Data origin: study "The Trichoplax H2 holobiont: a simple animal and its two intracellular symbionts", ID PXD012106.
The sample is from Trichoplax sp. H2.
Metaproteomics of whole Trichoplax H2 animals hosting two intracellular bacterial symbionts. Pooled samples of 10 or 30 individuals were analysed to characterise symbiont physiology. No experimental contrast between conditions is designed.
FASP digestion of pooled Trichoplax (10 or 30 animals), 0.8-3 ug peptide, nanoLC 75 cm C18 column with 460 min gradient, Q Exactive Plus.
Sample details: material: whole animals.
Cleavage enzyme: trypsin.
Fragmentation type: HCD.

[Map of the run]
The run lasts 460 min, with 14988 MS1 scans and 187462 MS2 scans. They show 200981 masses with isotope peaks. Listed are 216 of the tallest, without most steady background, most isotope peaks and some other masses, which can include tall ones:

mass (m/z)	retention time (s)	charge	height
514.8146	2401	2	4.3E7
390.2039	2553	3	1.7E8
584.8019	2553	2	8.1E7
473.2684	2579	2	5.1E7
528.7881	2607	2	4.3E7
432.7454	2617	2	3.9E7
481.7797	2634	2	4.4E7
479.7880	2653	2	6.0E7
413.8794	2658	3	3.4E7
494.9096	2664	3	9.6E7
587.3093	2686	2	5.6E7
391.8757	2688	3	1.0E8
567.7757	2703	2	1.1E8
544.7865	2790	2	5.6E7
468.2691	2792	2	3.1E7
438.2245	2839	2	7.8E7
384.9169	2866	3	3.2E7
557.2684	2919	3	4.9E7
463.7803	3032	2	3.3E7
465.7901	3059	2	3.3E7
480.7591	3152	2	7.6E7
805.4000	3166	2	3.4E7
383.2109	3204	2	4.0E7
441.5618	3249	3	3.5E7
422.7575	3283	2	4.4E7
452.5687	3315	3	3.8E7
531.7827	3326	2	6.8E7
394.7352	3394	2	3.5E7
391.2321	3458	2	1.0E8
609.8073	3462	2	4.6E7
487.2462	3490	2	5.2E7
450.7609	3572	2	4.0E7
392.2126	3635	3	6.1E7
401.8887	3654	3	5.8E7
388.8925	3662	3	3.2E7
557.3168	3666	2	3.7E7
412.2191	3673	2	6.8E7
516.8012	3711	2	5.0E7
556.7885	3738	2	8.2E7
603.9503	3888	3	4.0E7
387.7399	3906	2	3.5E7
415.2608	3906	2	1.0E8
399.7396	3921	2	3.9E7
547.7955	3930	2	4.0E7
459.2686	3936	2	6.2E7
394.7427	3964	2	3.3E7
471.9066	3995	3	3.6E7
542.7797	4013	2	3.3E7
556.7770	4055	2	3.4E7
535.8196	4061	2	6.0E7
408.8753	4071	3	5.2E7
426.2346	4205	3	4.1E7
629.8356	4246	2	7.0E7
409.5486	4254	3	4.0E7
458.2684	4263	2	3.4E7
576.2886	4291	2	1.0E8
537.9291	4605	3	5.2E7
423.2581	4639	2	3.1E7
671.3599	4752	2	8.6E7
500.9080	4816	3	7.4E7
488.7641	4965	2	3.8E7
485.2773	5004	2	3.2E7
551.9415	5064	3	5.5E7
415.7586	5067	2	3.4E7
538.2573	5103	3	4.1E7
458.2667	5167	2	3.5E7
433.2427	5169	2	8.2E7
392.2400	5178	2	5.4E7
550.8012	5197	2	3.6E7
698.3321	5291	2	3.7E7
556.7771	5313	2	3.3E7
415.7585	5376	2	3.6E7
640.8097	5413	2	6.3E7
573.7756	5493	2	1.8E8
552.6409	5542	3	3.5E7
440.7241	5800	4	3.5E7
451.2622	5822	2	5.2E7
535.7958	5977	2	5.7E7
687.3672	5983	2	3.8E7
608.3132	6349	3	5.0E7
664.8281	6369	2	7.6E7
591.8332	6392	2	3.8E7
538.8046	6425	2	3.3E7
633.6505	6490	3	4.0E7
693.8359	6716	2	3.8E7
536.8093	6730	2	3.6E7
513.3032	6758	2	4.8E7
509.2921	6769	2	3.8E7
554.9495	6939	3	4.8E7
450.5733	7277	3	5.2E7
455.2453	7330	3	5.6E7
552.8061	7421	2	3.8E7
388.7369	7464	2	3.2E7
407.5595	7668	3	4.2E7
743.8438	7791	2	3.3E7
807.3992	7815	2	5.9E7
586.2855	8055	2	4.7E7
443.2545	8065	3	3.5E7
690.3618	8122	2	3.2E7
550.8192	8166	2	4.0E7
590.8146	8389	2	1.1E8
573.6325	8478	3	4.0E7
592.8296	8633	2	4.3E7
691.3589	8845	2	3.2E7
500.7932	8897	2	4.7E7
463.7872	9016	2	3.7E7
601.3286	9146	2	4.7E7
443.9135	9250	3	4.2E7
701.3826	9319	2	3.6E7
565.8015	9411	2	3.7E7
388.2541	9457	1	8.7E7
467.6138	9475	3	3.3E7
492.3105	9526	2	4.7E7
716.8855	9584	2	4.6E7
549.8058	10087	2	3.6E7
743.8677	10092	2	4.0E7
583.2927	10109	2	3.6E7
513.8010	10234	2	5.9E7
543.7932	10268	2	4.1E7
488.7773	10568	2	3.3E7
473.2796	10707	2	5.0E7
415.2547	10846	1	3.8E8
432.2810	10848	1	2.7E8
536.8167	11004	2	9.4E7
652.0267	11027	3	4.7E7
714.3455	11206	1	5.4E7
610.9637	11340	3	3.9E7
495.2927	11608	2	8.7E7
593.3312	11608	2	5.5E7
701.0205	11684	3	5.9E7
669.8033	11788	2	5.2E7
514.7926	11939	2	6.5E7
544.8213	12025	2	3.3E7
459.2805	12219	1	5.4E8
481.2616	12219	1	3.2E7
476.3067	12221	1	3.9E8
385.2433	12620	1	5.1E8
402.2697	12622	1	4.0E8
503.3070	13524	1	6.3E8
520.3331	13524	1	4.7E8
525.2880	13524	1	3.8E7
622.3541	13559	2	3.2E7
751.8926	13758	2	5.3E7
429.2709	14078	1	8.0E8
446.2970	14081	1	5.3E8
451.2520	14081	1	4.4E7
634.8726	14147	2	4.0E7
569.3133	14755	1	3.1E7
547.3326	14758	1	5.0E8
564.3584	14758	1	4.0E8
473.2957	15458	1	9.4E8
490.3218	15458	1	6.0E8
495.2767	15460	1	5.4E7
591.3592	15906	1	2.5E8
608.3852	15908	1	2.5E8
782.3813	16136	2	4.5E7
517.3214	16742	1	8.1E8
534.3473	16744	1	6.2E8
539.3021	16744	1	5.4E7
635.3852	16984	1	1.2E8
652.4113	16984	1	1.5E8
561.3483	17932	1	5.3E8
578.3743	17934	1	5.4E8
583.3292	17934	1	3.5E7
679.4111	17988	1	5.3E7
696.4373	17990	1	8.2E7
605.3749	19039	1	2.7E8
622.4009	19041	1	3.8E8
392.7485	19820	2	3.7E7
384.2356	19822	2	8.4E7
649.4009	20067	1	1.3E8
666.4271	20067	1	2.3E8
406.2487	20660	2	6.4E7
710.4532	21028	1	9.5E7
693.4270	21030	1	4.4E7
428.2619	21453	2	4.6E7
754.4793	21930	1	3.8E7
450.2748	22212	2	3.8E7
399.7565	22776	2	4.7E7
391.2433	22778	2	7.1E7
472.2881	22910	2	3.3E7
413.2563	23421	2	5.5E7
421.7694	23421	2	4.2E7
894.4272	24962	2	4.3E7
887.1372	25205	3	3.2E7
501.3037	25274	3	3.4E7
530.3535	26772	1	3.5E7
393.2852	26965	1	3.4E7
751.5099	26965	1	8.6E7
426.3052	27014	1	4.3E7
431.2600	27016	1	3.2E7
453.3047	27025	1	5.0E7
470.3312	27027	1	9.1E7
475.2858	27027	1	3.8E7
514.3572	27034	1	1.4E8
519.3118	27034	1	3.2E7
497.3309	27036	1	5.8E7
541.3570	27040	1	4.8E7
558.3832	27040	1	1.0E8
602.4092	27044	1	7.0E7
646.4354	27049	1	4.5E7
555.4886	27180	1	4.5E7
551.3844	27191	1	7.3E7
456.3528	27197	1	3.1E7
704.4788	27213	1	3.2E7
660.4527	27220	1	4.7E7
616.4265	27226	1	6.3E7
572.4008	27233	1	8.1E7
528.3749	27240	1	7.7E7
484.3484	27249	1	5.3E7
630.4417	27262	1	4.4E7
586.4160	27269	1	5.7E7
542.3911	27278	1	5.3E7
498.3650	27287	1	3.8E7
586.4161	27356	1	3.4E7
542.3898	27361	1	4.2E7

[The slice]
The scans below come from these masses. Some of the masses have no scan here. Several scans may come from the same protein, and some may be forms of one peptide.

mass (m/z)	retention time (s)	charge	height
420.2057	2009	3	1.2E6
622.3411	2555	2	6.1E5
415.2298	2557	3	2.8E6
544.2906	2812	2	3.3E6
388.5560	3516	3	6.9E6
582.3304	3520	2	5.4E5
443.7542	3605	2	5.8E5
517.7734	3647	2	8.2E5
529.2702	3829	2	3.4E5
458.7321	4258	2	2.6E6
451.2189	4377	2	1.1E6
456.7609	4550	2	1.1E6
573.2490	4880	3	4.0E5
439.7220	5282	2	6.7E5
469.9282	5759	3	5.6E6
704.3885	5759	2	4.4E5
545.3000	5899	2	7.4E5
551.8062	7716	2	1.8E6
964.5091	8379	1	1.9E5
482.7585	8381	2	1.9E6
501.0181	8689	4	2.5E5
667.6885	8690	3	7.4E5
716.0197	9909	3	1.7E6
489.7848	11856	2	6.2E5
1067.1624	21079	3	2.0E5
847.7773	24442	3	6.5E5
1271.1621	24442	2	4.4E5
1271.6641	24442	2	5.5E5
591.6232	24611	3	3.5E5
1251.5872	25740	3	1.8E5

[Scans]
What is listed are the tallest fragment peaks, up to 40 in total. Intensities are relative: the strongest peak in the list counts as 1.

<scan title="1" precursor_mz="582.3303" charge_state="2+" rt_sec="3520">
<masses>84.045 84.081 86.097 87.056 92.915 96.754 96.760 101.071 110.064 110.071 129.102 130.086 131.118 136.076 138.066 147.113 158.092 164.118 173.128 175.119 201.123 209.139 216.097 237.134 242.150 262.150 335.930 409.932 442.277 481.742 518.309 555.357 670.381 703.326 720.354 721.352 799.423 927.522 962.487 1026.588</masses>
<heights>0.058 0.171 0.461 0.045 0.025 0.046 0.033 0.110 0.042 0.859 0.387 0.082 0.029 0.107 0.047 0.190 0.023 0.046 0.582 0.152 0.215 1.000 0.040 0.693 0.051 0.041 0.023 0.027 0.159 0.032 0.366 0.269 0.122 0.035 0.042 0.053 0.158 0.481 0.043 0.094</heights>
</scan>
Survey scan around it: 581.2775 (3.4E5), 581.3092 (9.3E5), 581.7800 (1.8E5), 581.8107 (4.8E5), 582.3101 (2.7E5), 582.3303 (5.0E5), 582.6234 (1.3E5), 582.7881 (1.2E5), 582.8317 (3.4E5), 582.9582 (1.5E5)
Peak labels:
175.119 → y1 +R
442.277 → y4 +PLG
555.357 → y5 +I
670.381 → y6 +D
799.423 → y7 +E
927.522 → y8 +K
1026.588 → y9 +V
237.134 → b2 +HV
158.092 → y1-NH3
209.139 → a2
84.045 → imm(E-H2O)
84.081 → imm(K-NH3)
86.097 → imm(L/I)
110.071 → imm(H)
What it could be:
* HVKEDIPLGR, confident

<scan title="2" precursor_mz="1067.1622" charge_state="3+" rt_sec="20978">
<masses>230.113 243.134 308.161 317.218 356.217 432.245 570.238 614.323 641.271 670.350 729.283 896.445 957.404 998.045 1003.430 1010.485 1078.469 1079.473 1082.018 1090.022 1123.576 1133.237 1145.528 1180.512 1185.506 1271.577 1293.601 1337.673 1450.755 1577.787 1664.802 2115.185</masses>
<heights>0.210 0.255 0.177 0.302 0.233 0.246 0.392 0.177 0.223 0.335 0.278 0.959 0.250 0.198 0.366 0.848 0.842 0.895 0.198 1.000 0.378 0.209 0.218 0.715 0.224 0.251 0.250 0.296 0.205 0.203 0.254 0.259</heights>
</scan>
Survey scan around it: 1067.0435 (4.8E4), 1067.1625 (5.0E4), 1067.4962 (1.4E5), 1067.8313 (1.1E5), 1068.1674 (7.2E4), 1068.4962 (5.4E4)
Peak labels:
317.218 → y3 +LGK
432.245 → y4 +D
670.350 → y6 +TH
896.445 → y8 +PE
1010.485 → y9 +N
1123.576 → y10 +I
1337.673 → y12 +DV
1450.755 → y13 +I
1090.022 → y19++
1271.577 → y22++ +YAE
230.113 → b2 +QT
1145.528 → y20-H2O++
570.238 → b5-NH3
641.271 → b6-NH3
1003.430 → b9-H2O
243.134 → int LE
356.217 → int LEI
729.283 → int PDNC[Carbamidomethyl]LE
What it could be:
* QTLEDAYAEPDNC[Carbamidomethyl]LEIDVINPETHDLGK, fairly confident

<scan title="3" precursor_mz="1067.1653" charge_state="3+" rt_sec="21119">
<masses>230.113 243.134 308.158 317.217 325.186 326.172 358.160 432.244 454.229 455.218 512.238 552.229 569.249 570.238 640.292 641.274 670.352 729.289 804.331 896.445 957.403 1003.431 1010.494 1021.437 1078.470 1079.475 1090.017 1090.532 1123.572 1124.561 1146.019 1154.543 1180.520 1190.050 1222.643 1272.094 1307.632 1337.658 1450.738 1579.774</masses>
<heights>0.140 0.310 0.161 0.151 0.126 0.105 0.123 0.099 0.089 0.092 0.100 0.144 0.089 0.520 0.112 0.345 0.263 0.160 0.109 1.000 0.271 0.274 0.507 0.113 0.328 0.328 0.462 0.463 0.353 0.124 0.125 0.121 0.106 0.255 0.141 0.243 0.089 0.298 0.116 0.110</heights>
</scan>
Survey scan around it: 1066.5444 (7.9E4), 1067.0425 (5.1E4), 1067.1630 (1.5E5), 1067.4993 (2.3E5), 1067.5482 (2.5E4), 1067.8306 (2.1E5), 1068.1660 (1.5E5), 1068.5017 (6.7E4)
The same precursor as scan 2, but 2 min later. Recurring here: scan 2's y4, y6, y8, y9, y10, y12, y13 and y19++.
Peak labels:
317.217 → y3 +LGK
432.244 → y4 +D
670.352 → y6 +TH
896.445 → y8 +PE
1010.494 → y9 +N
1123.572 → y10 +I
1222.643 → y11 +V
1337.658 → y12 +D
1450.738 → y13 +I
1579.774 → y14 +E
1090.017 → y19++
1154.543 → y20++ +E
1190.050 → y21++ +A
230.113 → b2 +QT
1021.437 → b9
1146.019 → y20-NH3++
325.186 → b3-H2O
326.172 → b3-NH3
454.229 → b4-H2O
455.218 → b4-NH3
569.249 → b5-H2O
570.238 → b5-NH3
640.292 → b6-H2O
641.274 → b6-NH3
804.331 → b7-NH3
1003.431 → b9-H2O
243.134 → int LE
358.160 → int LED
729.289 → int PDNC[Carbamidomethyl]LE
What it could be:
* QTLEDAYAEPDNC[Carbamidomethyl]LEIDVINPETHDLGK, confident

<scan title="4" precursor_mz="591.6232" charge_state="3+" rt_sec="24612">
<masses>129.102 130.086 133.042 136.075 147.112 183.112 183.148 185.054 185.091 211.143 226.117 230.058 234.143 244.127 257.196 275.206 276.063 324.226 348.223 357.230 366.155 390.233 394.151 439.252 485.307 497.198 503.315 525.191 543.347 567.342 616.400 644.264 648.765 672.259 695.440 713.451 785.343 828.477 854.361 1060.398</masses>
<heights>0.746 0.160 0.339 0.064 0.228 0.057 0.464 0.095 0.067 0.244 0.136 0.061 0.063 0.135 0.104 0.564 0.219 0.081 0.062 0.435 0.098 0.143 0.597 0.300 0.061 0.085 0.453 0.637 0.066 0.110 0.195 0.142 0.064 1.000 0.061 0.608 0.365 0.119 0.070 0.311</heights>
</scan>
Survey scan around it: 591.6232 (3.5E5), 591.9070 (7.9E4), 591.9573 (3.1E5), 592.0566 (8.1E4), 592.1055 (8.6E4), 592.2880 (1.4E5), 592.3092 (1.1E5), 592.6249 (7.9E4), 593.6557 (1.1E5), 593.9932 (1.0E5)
Peak labels:
147.112 → y1 +K
275.206 → y2 +K
390.233 → y3 +D
503.315 → y4 +L
616.400 → y5 +I
713.451 → y6 +P
357.230 → y6++
828.477 → y7 +D
394.151 → b3 +C[Pyro-carbamidomethyl]LH
525.191 → b4 +M
672.259 → b5 +F
785.343 → b6 +L
1060.398 → b8 +C[Carbamidomethyl]D
129.102 → y1-H2O
130.086 → y1-NH3
257.196 → y2-H2O
485.307 → y4-H2O
695.440 → y6-H2O
348.223 → y6-H2O++
366.155 → a3
497.198 → a4
644.264 → a5
183.148 → int PI-CO
211.143 → int PI
244.127 → int DK
276.063 → int C[Carbamidomethyl]D
324.226 → int PIL
439.252 → int DPIL
133.042 → imm(C(cam))
What it could be:
* C[Pyro-carbamidomethyl]LHMFLC[Carbamidomethyl]DPILDKK, leaning

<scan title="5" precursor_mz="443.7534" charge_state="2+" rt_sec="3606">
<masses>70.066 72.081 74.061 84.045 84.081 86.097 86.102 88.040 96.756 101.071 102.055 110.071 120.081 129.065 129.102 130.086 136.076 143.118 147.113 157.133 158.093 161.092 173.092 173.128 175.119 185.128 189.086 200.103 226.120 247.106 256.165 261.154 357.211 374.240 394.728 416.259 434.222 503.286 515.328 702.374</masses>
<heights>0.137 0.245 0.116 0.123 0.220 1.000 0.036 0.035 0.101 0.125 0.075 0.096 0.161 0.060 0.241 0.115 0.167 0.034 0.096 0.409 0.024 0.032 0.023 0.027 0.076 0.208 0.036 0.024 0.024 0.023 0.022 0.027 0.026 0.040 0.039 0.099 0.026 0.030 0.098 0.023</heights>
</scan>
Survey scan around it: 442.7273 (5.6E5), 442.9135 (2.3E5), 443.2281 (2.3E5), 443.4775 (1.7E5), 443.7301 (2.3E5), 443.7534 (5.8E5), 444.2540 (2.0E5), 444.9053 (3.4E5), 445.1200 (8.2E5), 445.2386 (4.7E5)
Peak labels:
147.113 → y1 +K
261.154 → y2 +N
374.240 → y3 +L
503.286 → y4 +E
702.374 → y6 +AQ
185.128 → b2 +AL
256.165 → b3 +A
129.102 → y1-H2O
130.086 → y1-NH3
357.211 → y3-NH3
157.133 → a2
200.103 → int AQ
84.045 → imm(E-H2O)
84.081 → imm(K-NH3)
86.097 → imm(L/I)
101.071 → imm(Q)
102.055 → imm(E)
What it could be:
* ALAQELNK, confident

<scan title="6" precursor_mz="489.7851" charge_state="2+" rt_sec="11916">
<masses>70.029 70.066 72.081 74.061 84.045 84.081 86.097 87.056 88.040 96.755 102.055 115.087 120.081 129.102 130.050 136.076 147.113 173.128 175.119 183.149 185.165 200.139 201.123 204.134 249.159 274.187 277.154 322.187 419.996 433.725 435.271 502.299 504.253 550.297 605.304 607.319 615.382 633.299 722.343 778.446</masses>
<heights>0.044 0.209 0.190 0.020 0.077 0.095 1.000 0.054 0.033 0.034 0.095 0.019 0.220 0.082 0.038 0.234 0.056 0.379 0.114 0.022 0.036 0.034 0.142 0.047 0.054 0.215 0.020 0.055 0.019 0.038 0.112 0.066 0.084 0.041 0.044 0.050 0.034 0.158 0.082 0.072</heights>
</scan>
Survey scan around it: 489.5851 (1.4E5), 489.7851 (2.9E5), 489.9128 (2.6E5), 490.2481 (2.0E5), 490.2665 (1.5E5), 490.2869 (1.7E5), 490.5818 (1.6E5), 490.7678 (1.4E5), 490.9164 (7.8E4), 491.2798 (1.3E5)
Peak labels:
175.119 → y1 +R
274.187 → y2 +V
502.299 → y4 +ID
615.382 → y5 +L
778.446 → y6 +Y
201.123 → b2 +SI
173.128 → a2
249.159 → int IY-CO
277.154 → int IY
72.081 → imm(V)
86.097 → imm(L/I)
88.040 → imm(D)
136.076 → imm(Y)
What it could be:
* SIYLIDVR, confident

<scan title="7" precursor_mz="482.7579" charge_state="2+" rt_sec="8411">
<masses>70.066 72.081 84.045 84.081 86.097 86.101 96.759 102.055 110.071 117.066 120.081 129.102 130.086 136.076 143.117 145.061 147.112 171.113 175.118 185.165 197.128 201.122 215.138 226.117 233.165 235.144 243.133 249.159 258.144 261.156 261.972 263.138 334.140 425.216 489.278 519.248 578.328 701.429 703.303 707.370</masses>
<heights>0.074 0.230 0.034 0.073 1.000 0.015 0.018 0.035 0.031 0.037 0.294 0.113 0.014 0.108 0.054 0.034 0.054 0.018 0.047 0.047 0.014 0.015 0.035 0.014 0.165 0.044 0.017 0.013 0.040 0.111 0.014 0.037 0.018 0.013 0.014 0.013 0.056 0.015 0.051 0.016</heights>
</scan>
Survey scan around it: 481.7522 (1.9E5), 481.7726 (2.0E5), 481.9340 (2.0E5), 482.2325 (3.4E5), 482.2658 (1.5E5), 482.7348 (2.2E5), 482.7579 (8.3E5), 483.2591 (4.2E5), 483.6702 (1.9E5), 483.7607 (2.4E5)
Peak labels:
147.112 → y1 +K
261.156 → y2 +N
578.328 → y5 +GFI
707.370 → y6 +E
145.061 → b2 +SG
258.144 → b3 +L
129.102 → y1-H2O
130.086 → y1-NH3
117.066 → a2
143.117 → int GL-CO
171.113 → int GL
215.138 → int LE-CO
243.133 → int LE
334.140 → int EGF
84.045 → imm(E-H2O)
84.081 → imm(K-NH3)
86.097 → imm(L/I)
102.055 → imm(E)
120.081 → imm(F)
What it could be:
* SGLEGFINK, confident

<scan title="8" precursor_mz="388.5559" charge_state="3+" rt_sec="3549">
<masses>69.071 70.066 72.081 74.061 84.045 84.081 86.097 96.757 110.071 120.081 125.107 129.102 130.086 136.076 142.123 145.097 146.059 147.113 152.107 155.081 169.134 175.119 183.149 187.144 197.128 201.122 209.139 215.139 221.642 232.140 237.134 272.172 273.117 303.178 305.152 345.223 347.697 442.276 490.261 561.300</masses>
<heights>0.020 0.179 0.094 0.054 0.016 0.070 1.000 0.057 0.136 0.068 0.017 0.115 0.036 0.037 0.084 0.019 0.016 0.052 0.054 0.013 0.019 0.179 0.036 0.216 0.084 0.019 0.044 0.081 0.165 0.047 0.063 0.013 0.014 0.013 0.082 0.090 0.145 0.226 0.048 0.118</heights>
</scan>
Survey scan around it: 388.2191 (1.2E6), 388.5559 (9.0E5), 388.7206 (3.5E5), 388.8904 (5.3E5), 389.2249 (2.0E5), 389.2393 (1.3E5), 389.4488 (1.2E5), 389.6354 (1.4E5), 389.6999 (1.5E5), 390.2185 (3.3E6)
Same neutral mass as scan 1, at another charge and at about the same time. Shared peaks include that scan's b2, y1 and y4.
Peak labels:
175.119 → y1 +R
232.140 → y2 +G
345.223 → y3 +L
442.276 → y4 +P
221.642 → y4++
237.134 → b2 +HV
305.152 → b5++ +KED
209.139 → a2
70.066 → imm(P)
72.081 → imm(V)
84.045 → imm(E-H2O)
84.081 → imm(K-NH3)
86.097 → imm(L/I)
110.071 → imm(H)
What it could be:
* HVKEDIPLGR, confident

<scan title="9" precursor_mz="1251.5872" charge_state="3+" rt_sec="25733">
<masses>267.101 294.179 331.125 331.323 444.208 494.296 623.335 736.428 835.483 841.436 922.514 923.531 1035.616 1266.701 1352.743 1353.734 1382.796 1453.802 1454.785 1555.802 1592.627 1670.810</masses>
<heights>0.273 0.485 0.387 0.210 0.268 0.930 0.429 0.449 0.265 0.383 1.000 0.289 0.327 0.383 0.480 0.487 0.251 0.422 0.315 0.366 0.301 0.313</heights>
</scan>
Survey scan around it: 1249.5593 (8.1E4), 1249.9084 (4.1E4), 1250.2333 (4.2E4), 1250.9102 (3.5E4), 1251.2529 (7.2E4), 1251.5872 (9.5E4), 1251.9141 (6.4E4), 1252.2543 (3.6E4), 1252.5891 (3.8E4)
Peak labels:
294.179 → y2 +FK
494.296 → y4 +SI
623.335 → y5 +E
736.428 → y6 +I
835.483 → y7 +V
922.514 → y8 +S
1035.616 → y9 +L
1352.743 → y12 +STE
1453.802 → y13 +T
331.125 → b4
444.208 → b5 +I
841.436 → b10
What it could be:
* GSDAIGAGLVVNDWC[Carbamidomethyl]AFC[Carbamidomethyl]GMDTTSTELSVIESIFK selected as M+2, fairly confident

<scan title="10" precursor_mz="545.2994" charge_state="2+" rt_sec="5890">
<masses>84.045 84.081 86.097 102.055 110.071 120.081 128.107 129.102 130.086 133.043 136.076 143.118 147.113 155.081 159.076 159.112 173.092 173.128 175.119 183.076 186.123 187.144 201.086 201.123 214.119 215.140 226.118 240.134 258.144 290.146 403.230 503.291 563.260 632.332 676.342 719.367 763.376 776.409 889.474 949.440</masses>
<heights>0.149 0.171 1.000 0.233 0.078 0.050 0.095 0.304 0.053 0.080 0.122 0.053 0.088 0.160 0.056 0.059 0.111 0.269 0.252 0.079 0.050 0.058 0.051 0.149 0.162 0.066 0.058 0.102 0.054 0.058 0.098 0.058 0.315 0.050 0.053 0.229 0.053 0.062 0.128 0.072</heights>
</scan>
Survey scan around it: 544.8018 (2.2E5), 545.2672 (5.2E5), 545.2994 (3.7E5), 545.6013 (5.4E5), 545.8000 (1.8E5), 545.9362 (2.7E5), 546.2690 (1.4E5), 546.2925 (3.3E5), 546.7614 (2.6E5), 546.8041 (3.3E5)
Peak labels:
175.119 → y1 +R
503.291 → y4 +ISQ
632.332 → y5 +E
719.367 → y6 +S
889.474 → y8 +GL
201.123 → b2 +VT
258.144 → b3 +G
240.134 → b3-H2O
173.128 → a2
159.076 → int TG
84.045 → imm(E-H2O)
86.097 → imm(L/I)
102.055 → imm(E)
What it could be:
* VTGLSEISQR, confident
Likely co-fragmented peptide: EAELNKGESIC[Carbamidomethyl]IDR (3+), giving b2 201.086, y2 290.146, y3 403.230, y4 563.260, y5 676.342, y6 763.376, y8 949.440

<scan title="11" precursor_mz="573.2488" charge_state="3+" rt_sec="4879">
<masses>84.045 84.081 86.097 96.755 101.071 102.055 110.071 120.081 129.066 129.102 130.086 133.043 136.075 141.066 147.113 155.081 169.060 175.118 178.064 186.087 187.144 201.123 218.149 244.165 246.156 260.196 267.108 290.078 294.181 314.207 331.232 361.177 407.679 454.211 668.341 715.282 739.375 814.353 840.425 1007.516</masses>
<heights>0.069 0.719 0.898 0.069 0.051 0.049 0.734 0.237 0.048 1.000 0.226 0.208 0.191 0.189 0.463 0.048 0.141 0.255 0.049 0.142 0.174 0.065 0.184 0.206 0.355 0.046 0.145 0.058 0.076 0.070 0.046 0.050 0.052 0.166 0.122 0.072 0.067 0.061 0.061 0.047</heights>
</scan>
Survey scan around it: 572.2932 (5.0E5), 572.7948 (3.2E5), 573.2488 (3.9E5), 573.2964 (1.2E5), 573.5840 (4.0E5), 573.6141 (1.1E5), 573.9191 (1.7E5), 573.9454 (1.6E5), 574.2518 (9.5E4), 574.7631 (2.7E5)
Peak labels:
147.113 → y1 +K
294.181 → y2 +F
454.211 → y3 +C[Carbamidomethyl]
668.341 → y5 +TL
739.375 → y6 +A
840.425 → y7 +T
186.087 → b2 +AN
129.102 → y1-H2O
130.086 → y1-NH3
169.060 → b2-NH3
84.045 → imm(E-H2O)
84.081 → imm(K-NH3)
86.097 → imm(L/I)
102.055 → imm(E)
120.081 → imm(F)
133.043 → imm(C(cam))
What it could be:
* ANC[Carbamidomethyl]EC[Carbamidomethyl]DKTATLC[Carbamidomethyl]FK, confident

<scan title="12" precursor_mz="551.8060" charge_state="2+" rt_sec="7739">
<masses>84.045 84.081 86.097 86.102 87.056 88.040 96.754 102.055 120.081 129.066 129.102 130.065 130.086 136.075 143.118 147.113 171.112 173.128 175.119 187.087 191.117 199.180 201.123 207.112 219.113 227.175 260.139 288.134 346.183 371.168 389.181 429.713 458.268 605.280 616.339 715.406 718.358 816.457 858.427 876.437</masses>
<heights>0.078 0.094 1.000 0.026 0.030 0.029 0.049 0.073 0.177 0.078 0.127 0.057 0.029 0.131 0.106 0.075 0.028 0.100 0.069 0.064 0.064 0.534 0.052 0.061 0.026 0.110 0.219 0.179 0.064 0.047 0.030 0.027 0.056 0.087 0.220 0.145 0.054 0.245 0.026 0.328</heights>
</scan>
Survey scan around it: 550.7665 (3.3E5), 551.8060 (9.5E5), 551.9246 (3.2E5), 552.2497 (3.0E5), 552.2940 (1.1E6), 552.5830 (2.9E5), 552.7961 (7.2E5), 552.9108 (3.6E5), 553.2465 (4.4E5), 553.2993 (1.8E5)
Peak labels:
175.119 → y1 +R
346.183 → y3 +GN
605.280 → y5 +C[Carbamidomethyl]V
718.358 → y6 +L
876.437 → y8 +GT
227.175 → b2 +II
858.427 → y8-H2O
429.713 → y8-H2O++
199.180 → a2
143.118 → int IG-CO
171.112 → int IG
86.097 → imm(L/I)
87.056 → imm(N)
What it could be:
* IIGTLC[Carbamidomethyl]VGNR, confident

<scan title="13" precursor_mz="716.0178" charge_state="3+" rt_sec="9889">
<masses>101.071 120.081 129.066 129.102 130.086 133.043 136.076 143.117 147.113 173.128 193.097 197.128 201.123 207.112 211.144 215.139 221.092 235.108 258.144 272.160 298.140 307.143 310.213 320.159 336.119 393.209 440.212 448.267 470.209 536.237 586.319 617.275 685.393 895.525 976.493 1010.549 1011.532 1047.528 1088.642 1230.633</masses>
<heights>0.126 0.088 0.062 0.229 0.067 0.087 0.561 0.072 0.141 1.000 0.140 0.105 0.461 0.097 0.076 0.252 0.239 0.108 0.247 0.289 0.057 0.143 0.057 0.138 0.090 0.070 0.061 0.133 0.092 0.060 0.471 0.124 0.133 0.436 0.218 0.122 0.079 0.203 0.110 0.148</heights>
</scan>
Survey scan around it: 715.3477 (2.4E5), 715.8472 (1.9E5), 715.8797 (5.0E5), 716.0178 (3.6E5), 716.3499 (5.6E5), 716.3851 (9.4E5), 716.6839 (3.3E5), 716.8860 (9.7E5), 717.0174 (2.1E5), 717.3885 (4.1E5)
Peak labels:
147.113 → y1 +K
307.143 → y2 +C[Carbamidomethyl]
470.209 → y3 +Y
617.275 → y4 +F
221.092 → b2 +YG
320.159 → b3 +V
129.102 → y1-H2O
130.086 → y1-NH3
193.097 → a2
101.071 → imm(Q)
120.081 → imm(F)
133.043 → imm(C(cam))
136.076 → imm(Y)
What it could be:
* YGVAQPDKENTNLVFYC[Carbamidomethyl]K, fairly confident
Likely co-fragmented peptide: TVGYDPIVPAEAAK (2+), giving b2 201.123, b3 258.144, b5 536.237, y6 586.319, y9 895.525, y10 1010.549, y12 1230.633

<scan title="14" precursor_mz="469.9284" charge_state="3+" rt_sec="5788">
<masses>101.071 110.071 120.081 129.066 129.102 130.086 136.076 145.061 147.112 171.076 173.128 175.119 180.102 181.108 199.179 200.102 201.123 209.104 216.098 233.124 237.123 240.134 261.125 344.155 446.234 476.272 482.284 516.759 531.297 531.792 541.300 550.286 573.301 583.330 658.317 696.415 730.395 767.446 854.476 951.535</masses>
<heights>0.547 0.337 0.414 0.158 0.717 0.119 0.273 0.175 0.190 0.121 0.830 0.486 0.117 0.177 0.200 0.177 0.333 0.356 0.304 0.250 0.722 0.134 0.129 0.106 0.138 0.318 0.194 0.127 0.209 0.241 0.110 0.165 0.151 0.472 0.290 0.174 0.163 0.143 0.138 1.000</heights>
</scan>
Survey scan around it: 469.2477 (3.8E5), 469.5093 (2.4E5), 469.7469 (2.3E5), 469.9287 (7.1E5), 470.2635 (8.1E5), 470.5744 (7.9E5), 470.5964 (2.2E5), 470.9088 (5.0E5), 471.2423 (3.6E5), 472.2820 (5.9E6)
Peak labels:
175.119 → y1 +R
482.284 → y4 +GHL
583.330 → y5 +T
696.415 → y6 +I
767.446 → y7 +A
854.476 → y8 +S
951.535 → y9 +P
476.272 → y9++
201.123 → b2 +IS
531.297 → y10-H2O++
531.792 → y10-NH3++
240.134 → b3-H2O
173.128 → a2
129.066 → int GA
145.061 → int SG
200.102 → int AQ
216.098 → int SGA
344.155 → int SGAQ
101.071 → imm(Q)
110.071 → imm(H)
What it could be:
* ISGAQPSAITGHLR, confident

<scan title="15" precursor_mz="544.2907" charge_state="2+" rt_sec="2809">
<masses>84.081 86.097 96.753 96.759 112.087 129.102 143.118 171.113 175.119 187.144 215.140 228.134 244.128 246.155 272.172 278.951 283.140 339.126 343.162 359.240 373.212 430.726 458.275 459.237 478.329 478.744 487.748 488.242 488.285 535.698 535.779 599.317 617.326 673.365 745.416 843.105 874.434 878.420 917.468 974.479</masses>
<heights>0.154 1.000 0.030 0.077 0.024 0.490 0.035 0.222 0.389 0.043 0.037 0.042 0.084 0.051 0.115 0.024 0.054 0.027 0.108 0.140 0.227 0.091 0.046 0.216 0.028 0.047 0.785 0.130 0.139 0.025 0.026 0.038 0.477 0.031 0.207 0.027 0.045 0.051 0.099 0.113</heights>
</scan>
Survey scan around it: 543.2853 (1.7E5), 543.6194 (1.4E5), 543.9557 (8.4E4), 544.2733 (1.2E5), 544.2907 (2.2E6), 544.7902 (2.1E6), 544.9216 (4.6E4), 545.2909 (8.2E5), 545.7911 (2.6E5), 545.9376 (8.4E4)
Peak labels:
175.119 → y1 +R
246.155 → y2 +A
359.240 → y3 +L
488.285 → y4 +E
617.326 → y5 +E
745.416 → y6 +K
373.212 → y6++
430.726 → y7++ +D
917.468 → y8 +G
459.237 → y8++
974.479 → y9 +G
487.748 → y9++
171.113 → b2 +LG
228.134 → b3 +G
343.162 → b4 +D
599.317 → y5-H2O
478.744 → y9-H2O++
143.118 → a2
535.779 → precursor-NH3++
244.128 → int DK
84.081 → imm(K-NH3)
86.097 → imm(L/I)
112.087 → imm(R-NH3)
What it could be:
* LGGDKEELAR, confident

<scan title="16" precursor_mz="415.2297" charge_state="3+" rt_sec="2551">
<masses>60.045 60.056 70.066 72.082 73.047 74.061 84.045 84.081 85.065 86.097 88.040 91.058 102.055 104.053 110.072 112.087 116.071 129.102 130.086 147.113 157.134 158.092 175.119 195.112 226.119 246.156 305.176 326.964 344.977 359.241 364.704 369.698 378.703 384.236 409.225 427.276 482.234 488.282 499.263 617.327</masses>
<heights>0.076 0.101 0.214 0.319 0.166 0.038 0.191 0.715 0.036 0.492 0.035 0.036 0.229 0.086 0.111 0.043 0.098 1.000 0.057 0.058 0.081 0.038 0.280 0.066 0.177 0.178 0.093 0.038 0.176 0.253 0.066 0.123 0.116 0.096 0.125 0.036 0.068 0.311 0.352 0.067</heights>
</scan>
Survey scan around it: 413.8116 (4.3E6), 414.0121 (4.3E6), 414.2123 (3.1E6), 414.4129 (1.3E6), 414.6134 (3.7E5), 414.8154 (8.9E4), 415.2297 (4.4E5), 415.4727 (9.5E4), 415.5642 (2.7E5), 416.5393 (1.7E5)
Compared with scan 15, the neutral mass is about 156.10 Da heavier. Recurring here: that scan's y1, y2, y3, y4 and y5. Moved by the same mass: that scan's b3 to 384.236 (b4 here), b4 to 499.263 (b5 here).
Peak labels:
175.119 → y1 +R
246.156 → y2 +A
359.241 → y3 +L
488.282 → y4 +E
617.327 → y5 +E
384.236 → b4
499.263 → b5 +D
378.703 → b7++ +KE
158.092 → y1-NH3
364.704 → y6-NH3++
482.234 → b5-NH3
305.176 → b6-H2O++
369.698 → b7-H2O++
409.225 → precursor-H2O+++
84.045 → imm(E-H2O)
84.081 → imm(K-NH3)
86.097 → imm(L/I)
88.040 → imm(D)
102.055 → imm(E)
112.087 → imm(R-NH3)
What it could be:
* RLGGDKEELAR, confident

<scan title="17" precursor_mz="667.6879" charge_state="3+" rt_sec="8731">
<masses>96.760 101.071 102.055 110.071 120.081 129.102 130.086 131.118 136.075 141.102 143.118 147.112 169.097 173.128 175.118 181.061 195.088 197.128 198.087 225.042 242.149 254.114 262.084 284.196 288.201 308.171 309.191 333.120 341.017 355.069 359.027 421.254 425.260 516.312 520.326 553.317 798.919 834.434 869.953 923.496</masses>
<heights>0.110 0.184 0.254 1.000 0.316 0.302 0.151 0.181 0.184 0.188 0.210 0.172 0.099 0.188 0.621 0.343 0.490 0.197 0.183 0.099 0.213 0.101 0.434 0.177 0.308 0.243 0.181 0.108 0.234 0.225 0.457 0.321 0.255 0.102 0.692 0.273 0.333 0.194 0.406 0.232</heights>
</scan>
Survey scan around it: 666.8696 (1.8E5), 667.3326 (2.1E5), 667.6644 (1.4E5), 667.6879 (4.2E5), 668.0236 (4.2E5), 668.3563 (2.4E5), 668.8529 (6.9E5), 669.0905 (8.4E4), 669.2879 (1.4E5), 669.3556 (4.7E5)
Peak labels:
175.118 → y1 +R
288.201 → y2 +I
425.260 → y3 +H
553.317 → y4 +Q
923.496 → y7 +QEL
195.088 → b2 +HG
308.171 → b3 +L
421.254 → b4 +I
520.326 → b5 +V
309.191 → b6++ +P
197.128 → int VP
242.149 → int LQ
284.196 → int GLI
101.071 → imm(Q)
102.055 → imm(E)
110.071 → imm(H)
What it could be:
* HGLIVPSSATDQELQHIR, confident

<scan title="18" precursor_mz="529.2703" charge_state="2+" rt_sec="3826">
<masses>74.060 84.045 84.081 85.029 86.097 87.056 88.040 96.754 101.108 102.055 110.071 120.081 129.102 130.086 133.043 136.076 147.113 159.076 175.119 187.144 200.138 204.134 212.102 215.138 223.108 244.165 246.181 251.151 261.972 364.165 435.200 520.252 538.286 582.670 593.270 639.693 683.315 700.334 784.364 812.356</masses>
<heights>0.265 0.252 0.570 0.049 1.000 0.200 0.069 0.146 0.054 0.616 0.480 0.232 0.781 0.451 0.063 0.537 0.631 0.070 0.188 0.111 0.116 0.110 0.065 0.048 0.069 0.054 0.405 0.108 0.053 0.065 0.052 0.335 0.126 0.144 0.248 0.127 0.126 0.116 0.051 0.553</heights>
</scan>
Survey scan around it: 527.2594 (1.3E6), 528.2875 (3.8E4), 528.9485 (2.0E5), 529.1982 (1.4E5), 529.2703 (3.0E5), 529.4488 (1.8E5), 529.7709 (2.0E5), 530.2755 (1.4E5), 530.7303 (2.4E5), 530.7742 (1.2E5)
Peak labels:
147.113 → y1 +K
246.181 → y2 +V
538.286 → y4 +YE
520.252 → b4
683.315 → b5 +Y
812.356 → b6 +E
129.102 → y1-H2O
130.086 → y1-NH3
784.364 → a6
74.060 → imm(T)
84.045 → imm(E-H2O)
84.081 → imm(K-NH3)
88.040 → imm(D)
101.108 → imm(K)
102.055 → imm(E)
120.081 → imm(F)
136.076 → imm(Y)
What it could be:
* RFTDYEVK, leaning

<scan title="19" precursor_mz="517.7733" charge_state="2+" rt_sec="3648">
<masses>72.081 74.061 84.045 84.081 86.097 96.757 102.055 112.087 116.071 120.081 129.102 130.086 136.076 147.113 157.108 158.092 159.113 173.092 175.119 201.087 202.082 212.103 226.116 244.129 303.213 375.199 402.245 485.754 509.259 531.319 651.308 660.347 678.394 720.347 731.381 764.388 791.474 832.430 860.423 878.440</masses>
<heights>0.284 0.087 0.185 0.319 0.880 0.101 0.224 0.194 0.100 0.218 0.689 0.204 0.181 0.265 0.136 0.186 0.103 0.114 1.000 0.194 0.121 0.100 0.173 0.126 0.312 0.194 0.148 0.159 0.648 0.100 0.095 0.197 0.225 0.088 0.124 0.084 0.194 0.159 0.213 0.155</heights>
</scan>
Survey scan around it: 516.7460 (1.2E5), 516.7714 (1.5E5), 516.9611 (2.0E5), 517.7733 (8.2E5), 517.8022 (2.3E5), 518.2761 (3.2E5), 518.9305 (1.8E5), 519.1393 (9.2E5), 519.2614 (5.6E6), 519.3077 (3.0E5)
Peak labels:
175.119 → y1 +R
375.199 → y3 +AE
651.308 → y5 +FE
764.388 → y6 +I
878.440 → y7 +N
660.347 → b5
731.381 → b6 +A
860.423 → b7 +E
157.108 → y1-H2O
158.092 → y1-NH3
832.430 → a7
509.259 → precursor-NH3++
173.092 → int EA-CO
201.087 → int EA
84.045 → imm(E-H2O)
86.097 → imm(L/I)
102.055 → imm(E)
112.087 → imm(R-NH3)
120.081 → imm(F)
What it could be:
* RNIFEAER, confident

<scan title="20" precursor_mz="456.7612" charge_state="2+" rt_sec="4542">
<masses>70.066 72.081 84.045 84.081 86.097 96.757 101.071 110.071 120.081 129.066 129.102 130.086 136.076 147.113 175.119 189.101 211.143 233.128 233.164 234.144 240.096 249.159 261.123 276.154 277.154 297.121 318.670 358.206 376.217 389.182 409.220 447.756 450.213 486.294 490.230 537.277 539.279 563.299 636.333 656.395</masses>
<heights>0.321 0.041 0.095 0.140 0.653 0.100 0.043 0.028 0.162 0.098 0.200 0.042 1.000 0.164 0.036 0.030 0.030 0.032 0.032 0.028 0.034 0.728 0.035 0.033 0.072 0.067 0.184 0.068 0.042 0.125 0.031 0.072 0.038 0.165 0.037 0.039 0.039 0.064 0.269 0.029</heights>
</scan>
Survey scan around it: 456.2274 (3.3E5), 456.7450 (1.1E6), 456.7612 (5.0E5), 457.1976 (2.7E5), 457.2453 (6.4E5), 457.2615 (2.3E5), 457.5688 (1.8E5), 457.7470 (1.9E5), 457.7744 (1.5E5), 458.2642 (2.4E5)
Peak labels:
147.113 → y1 +K
276.154 → y2 +E
486.294 → y4 +PI
656.395 → y6 +GL
129.102 → y1-H2O
130.086 → y1-NH3
240.096 → b2-NH3
297.121 → b3-NH3
409.220 → b4-H2O
101.071 → a1
447.756 → precursor-H2O++
70.066 → imm(P)
84.045 → imm(E-H2O)
84.081 → imm(K-NH3)
86.097 → imm(L/I)
What it could be:
* QQGLPIEK, leaning

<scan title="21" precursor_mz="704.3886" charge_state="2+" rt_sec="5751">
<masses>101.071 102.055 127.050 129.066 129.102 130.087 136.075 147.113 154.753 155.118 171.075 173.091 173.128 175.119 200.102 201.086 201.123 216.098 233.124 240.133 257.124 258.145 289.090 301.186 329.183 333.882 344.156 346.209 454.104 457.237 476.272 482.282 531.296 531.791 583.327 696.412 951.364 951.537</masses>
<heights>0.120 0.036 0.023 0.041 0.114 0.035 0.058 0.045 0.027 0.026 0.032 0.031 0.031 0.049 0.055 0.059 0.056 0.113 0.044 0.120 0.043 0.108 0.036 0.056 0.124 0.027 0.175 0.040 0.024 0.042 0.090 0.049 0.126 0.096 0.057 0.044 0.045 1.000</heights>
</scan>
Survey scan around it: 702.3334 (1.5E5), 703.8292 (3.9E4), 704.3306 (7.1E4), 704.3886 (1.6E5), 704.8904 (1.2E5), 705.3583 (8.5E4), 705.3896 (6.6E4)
The same neutral mass as scan 14, at another charge. Shared peaks include scan 14's b2, y1, y4, y5, y6, y9 and y9++.
Peak labels:
175.119 → y1 +R
482.282 → y4 +GHL
583.327 → y5 +T
696.412 → y6 +I
951.537 → y9 +PSA
476.272 → y9++
201.123 → b2 +IS
258.145 → b3 +G
329.183 → b4 +A
457.237 → b5 +Q
531.296 → y10-H2O++
531.791 → y10-NH3++
240.133 → b3-H2O
173.128 → a2
301.186 → a4
129.066 → int GA
200.102 → int AQ
216.098 → int SGA
257.124 → int GAQ
344.156 → int SGAQ
101.071 → imm(Q)
What it could be:
* ISGAQPSAITGHLR, confident

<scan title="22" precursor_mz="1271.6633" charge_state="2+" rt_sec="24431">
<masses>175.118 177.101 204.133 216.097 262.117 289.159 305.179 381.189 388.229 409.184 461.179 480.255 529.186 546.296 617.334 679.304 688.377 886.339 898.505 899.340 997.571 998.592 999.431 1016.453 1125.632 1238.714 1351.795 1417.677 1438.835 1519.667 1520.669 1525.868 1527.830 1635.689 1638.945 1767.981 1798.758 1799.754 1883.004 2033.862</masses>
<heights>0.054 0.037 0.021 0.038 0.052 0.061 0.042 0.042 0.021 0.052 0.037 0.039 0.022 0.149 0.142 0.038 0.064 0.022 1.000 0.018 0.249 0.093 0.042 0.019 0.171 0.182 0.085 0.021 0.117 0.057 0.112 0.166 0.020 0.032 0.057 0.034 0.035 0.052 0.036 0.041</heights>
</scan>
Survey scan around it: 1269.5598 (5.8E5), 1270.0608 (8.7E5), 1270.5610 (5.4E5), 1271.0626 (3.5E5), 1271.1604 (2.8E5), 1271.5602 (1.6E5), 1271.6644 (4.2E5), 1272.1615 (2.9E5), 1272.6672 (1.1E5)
Peak labels:
175.118 → y1 +R
289.159 → y2 +N
388.229 → y3 +V
546.296 → y5 +GT
617.334 → y6 +A
688.377 → y7 +A
898.505 → y9 +PL
997.571 → y10 +V
1125.632 → y11 +Q
1238.714 → y12 +L
1351.795 → y13 +L
1438.835 → y14 +S
1525.868 → y15 +S
1638.945 → y16 +L
1767.981 → y17 +E
1883.004 → y18 +D
216.097 → b2 +TN
1016.453 → b9
529.186 → b5-NH3
886.339 → b8-NH3
999.431 → b9-NH3
What it could be:
* TNTNDLDELSSLLQVPLAAGTVNR selected as M+1, fairly confident

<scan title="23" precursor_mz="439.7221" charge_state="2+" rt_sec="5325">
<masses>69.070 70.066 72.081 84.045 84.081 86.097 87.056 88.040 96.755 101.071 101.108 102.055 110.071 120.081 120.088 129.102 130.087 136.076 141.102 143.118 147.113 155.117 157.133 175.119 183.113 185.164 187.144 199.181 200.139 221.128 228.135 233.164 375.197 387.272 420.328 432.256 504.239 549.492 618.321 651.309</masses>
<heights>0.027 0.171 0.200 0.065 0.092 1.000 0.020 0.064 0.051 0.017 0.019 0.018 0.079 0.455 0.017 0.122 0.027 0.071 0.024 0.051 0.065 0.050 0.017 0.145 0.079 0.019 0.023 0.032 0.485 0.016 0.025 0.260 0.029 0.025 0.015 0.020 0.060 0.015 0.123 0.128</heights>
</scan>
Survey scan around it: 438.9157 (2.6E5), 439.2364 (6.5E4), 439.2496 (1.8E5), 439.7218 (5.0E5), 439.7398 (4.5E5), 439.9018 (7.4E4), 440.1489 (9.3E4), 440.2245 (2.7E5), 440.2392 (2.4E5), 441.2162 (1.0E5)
Relative to scan 19, the neutral mass is about 156.10 Da lighter. Recurring here: scan 19's y1 and y5. Moved by the same mass: that scan's b5 to 504.239 (b4 here).
Peak labels:
175.119 → y1 +R
651.309 → y5
228.135 → b2 +NI
375.197 → b3 +F
504.239 → b4 +E
87.056 → a1
200.139 → a2
84.045 → imm(E-H2O)
86.097 → imm(L/I)
102.055 → imm(E)
120.081 → imm(F)
What it could be:
* NIFEAER, fairly confident

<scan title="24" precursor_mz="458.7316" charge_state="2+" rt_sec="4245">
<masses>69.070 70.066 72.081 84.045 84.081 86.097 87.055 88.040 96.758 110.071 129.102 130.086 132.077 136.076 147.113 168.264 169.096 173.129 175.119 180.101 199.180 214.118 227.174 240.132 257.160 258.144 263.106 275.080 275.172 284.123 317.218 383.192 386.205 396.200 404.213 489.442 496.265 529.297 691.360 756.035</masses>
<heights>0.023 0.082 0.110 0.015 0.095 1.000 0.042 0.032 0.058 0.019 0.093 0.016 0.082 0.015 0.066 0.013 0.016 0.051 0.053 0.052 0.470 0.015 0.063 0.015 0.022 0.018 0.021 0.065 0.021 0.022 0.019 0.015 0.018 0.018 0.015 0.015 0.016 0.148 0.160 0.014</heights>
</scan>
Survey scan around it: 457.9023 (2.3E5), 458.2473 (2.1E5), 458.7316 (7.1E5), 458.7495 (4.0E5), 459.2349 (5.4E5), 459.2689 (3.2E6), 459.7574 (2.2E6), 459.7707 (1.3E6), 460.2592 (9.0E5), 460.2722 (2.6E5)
Peak labels:
147.113 → y1 +K
317.218 → y3 +AV
529.297 → y5 +PD
275.080 → b2 +NC[Carbamidomethyl]
129.102 → y1-H2O
130.086 → y1-NH3
87.055 → a1
284.123 → int PDA
383.192 → int PDAV
70.066 → imm(P)
72.081 → imm(V)
84.081 → imm(K-NH3)
86.097 → imm(L/I)
88.040 → imm(D)
What it could be:
* NC[Carbamidomethyl]LPDAVK, doubtful

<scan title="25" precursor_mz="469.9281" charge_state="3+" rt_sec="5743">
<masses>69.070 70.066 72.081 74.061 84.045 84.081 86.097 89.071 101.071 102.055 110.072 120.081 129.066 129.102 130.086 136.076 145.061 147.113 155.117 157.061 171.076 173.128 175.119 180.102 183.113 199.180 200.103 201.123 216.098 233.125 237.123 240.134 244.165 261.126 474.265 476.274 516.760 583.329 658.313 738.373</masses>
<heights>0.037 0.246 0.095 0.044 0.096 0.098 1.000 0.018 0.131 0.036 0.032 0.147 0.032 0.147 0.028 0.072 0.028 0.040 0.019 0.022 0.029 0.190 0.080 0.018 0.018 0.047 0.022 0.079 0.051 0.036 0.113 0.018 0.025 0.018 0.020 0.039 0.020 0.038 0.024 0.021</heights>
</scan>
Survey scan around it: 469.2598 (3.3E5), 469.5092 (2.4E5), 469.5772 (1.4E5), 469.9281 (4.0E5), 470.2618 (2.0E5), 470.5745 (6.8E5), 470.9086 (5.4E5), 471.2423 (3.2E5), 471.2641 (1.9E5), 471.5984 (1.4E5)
Same neutral mass as scan 21, at another charge and at about the same time. The peaks in common include that scan's b2, y1, y5 and y9++.
Peak labels:
175.119 → y1 +R
583.329 → y5
476.274 → y9++
201.123 → b2 +IS
183.113 → b2-H2O
240.134 → b3-H2O
173.128 → a2
129.066 → int GA
145.061 → int SG
200.103 → int AQ
216.098 → int SGA
70.066 → imm(P)
74.061 → imm(T)
84.045 → imm(Q-NH3)
86.097 → imm(L/I)
101.071 → imm(Q)
110.072 → imm(H)
What it could be:
* ISGAQPSAITGHLR, fairly confident

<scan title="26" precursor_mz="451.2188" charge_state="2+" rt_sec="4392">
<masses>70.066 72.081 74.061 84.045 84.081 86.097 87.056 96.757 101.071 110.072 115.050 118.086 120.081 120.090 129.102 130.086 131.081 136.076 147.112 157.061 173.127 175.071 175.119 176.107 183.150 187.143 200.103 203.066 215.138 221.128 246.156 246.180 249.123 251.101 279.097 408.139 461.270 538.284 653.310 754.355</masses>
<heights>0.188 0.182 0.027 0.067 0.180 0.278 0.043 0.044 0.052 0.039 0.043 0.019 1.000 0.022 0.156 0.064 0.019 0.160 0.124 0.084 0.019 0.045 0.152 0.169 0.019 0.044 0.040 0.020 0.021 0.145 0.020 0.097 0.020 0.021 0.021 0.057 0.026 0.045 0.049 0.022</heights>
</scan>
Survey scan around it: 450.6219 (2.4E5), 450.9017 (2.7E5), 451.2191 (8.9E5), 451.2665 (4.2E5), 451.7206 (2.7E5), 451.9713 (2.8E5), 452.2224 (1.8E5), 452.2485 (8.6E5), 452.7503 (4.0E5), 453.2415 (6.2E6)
Peak labels:
147.112 → y1 +K
246.180 → y2 +V
538.284 → y4 +YE
653.310 → y5 +D
754.355 → y6 +T
249.123 → b2 +FT
129.102 → y1-H2O
130.086 → y1-NH3
221.128 → a2
251.101 → int DY-CO
279.097 → int DY
408.139 → int DYE
72.081 → imm(V)
74.061 → imm(T)
84.045 → imm(E-H2O)
84.081 → imm(K-NH3)
120.081 → imm(F)
136.076 → imm(Y)
What it could be:
* FTDYEVK, confident

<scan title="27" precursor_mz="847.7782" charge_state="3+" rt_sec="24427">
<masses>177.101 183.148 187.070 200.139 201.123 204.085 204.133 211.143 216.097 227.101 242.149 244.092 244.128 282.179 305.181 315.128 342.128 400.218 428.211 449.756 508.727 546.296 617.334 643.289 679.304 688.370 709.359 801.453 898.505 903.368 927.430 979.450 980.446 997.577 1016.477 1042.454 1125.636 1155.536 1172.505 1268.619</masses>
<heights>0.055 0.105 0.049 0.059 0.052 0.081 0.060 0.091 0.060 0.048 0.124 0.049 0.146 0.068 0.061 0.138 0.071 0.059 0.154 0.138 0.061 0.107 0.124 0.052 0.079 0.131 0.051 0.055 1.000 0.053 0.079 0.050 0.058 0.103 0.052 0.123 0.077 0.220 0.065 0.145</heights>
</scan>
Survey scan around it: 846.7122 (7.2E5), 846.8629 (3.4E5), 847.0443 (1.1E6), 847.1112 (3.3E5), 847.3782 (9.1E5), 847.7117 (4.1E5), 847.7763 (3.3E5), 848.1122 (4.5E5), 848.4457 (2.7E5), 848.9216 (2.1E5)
Peak labels:
546.296 → y5
617.334 → y6 +A
688.370 → y7 +A
801.453 → y8 +L
898.505 → y9 +P
449.756 → y9++
997.577 → y10 +V
1125.636 → y11 +Q
216.097 → b2 +TN
903.368 → b8
1172.505 → b11-H2O
183.148 → int PL-CO
201.123 → int LS
211.143 → int PL
242.149 → int LQ
282.179 → int PLA
What it could be:
* TNTNDLDELSSLLQVPLAAGTVNR, fairly confident
Likely co-fragmented peptide: DAAGLILDSMAFASTGR (2+), giving b2 187.070, b4 315.128, b5 428.211, y7 709.359, y9 927.430, y10 1042.454, y11 1155.536, y12 1268.619

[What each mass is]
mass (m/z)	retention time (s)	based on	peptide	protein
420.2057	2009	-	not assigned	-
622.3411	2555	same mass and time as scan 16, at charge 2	RLGGDKEELAR	Peroxisomal 2,4-dienoyl-CoA reductase [(3E)-enoyl-CoA-producing] (B3S9I0)
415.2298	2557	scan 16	RLGGDKEELAR	Peroxisomal 2,4-dienoyl-CoA reductase [(3E)-enoyl-CoA-producing] (B3S9I0)
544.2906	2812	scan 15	LGGDKEELAR	Peroxisomal 2,4-dienoyl-CoA reductase [(3E)-enoyl-CoA-producing] (B3S9I0)
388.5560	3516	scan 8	HVKEDIPLGR	Peroxisomal 2,4-dienoyl-CoA reductase [(3E)-enoyl-CoA-producing] (B3S9I0)
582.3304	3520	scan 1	HVKEDIPLGR	Peroxisomal 2,4-dienoyl-CoA reductase [(3E)-enoyl-CoA-producing] (B3S9I0)
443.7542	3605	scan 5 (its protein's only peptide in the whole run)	ALAQELNK	UBC core domain-containing protein (B3S7Z5) (rests on one peptide)
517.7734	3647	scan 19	RNIFEAER	Peroxisomal 2,4-dienoyl-CoA reductase [(3E)-enoyl-CoA-producing] (B3S9I0)
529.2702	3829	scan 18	RFTDYEVK (uncertain)	Sorting nexin-3 (B3S9L6), if the peptide is right
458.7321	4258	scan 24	NC[Carbamidomethyl]LPDAVK (only a guess)	EIF6, if the peptide is right
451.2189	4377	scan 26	FTDYEVK	Sorting nexin-3 (B3S9L6)
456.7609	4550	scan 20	QQGLPIEK (uncertain)	Transporter (B3S5D1), if the peptide is right
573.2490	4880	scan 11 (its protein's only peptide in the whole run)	ANC[Carbamidomethyl]EC[Carbamidomethyl]DKTATLC[Carbamidomethyl]FK	Phospholipase A2-like central domain-containing protein (B3S7T3) (rests on one peptide)
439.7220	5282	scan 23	NIFEAER	Peroxisomal 2,4-dienoyl-CoA reductase [(3E)-enoyl-CoA-producing] (B3S9I0)
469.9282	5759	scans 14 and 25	ISGAQPSAITGHLR	EIF6
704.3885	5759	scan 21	ISGAQPSAITGHLR	EIF6
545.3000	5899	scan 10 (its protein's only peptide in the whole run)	VTGLSEISQR	DOCKER domain-containing protein (B3RM17) (rests on one peptide)
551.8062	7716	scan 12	IIGTLC[Carbamidomethyl]VGNR	EIF6
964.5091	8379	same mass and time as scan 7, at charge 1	SGLEGFINK	Sorting nexin-3 (B3S9L6)
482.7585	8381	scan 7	SGLEGFINK	Sorting nexin-3 (B3S9L6)
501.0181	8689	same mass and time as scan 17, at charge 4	HGLIVPSSATDQELQHIR	EIF6
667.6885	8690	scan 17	HGLIVPSSATDQELQHIR	EIF6
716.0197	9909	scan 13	YGVAQPDKENTNLVFYC[Carbamidomethyl]K	Rhodanese domain-containing protein (B3S5G9)
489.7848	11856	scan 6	SIYLIDVR	Rhodanese domain-containing protein (B3S5G9)
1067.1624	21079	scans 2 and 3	QTLEDAYAEPDNC[Carbamidomethyl]LEIDVINPETHDLGK	Sorting nexin-3 (B3S9L6)
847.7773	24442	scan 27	TNTNDLDELSSLLQVPLAAGTVNR	EIF6
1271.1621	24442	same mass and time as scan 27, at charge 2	TNTNDLDELSSLLQVPLAAGTVNR	EIF6
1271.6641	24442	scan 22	TNTNDLDELSSLLQVPLAAGTVNR selected as M+1	EIF6
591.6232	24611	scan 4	C[Pyro-carbamidomethyl]LHMFLC[Carbamidomethyl]DPILDKK (uncertain)	Sorting nexin-3 (B3S9L6), if the peptide is right
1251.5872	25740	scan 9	GSDAIGAGLVVNDWC[Carbamidomethyl]AFC[Carbamidomethyl]GMDTTSTELSVIESIFK selected as M+2	EIF6

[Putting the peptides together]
- Scans 1, 8, 15, 16, 19 and 23: 5 peptides of Peroxisomal 2,4-dienoyl-CoA reductase [(3E)-enoyl-CoA-producing] (TRIADDRAFT_31628, B3S9I0, Trichoplax adhaerens). These scans cover residues 214-234 and 273-280 of its 289 residues.
- Scans 2, 3, 7 and 26: 3 peptides of Sorting nexin-3 (TRIADDRAFT_38343, B3S9L6, Trichoplax adhaerens). These scans cover residues 20-47, 50-56 and 124-132 of its 164 residues. Scans 4 and 18 may belong here too.
- Scans 6 and 13: 2 peptides of Rhodanese domain-containing protein (TRIADDRAFT_17427, B3S5G9, Trichoplax adhaerens). These scans cover residues 14-21 and 58-75 of its 105 residues.
- Scans 9, 12, 14, 17, 21, 22, 25 and 27: 5 peptides of Eukaryotic translation initiation factor 6 (EIF6, B3RIN6, Trichoplax adhaerens). These scans cover residues 58-85 and 165-237 of its 243 residues. Scan 24 may belong here too.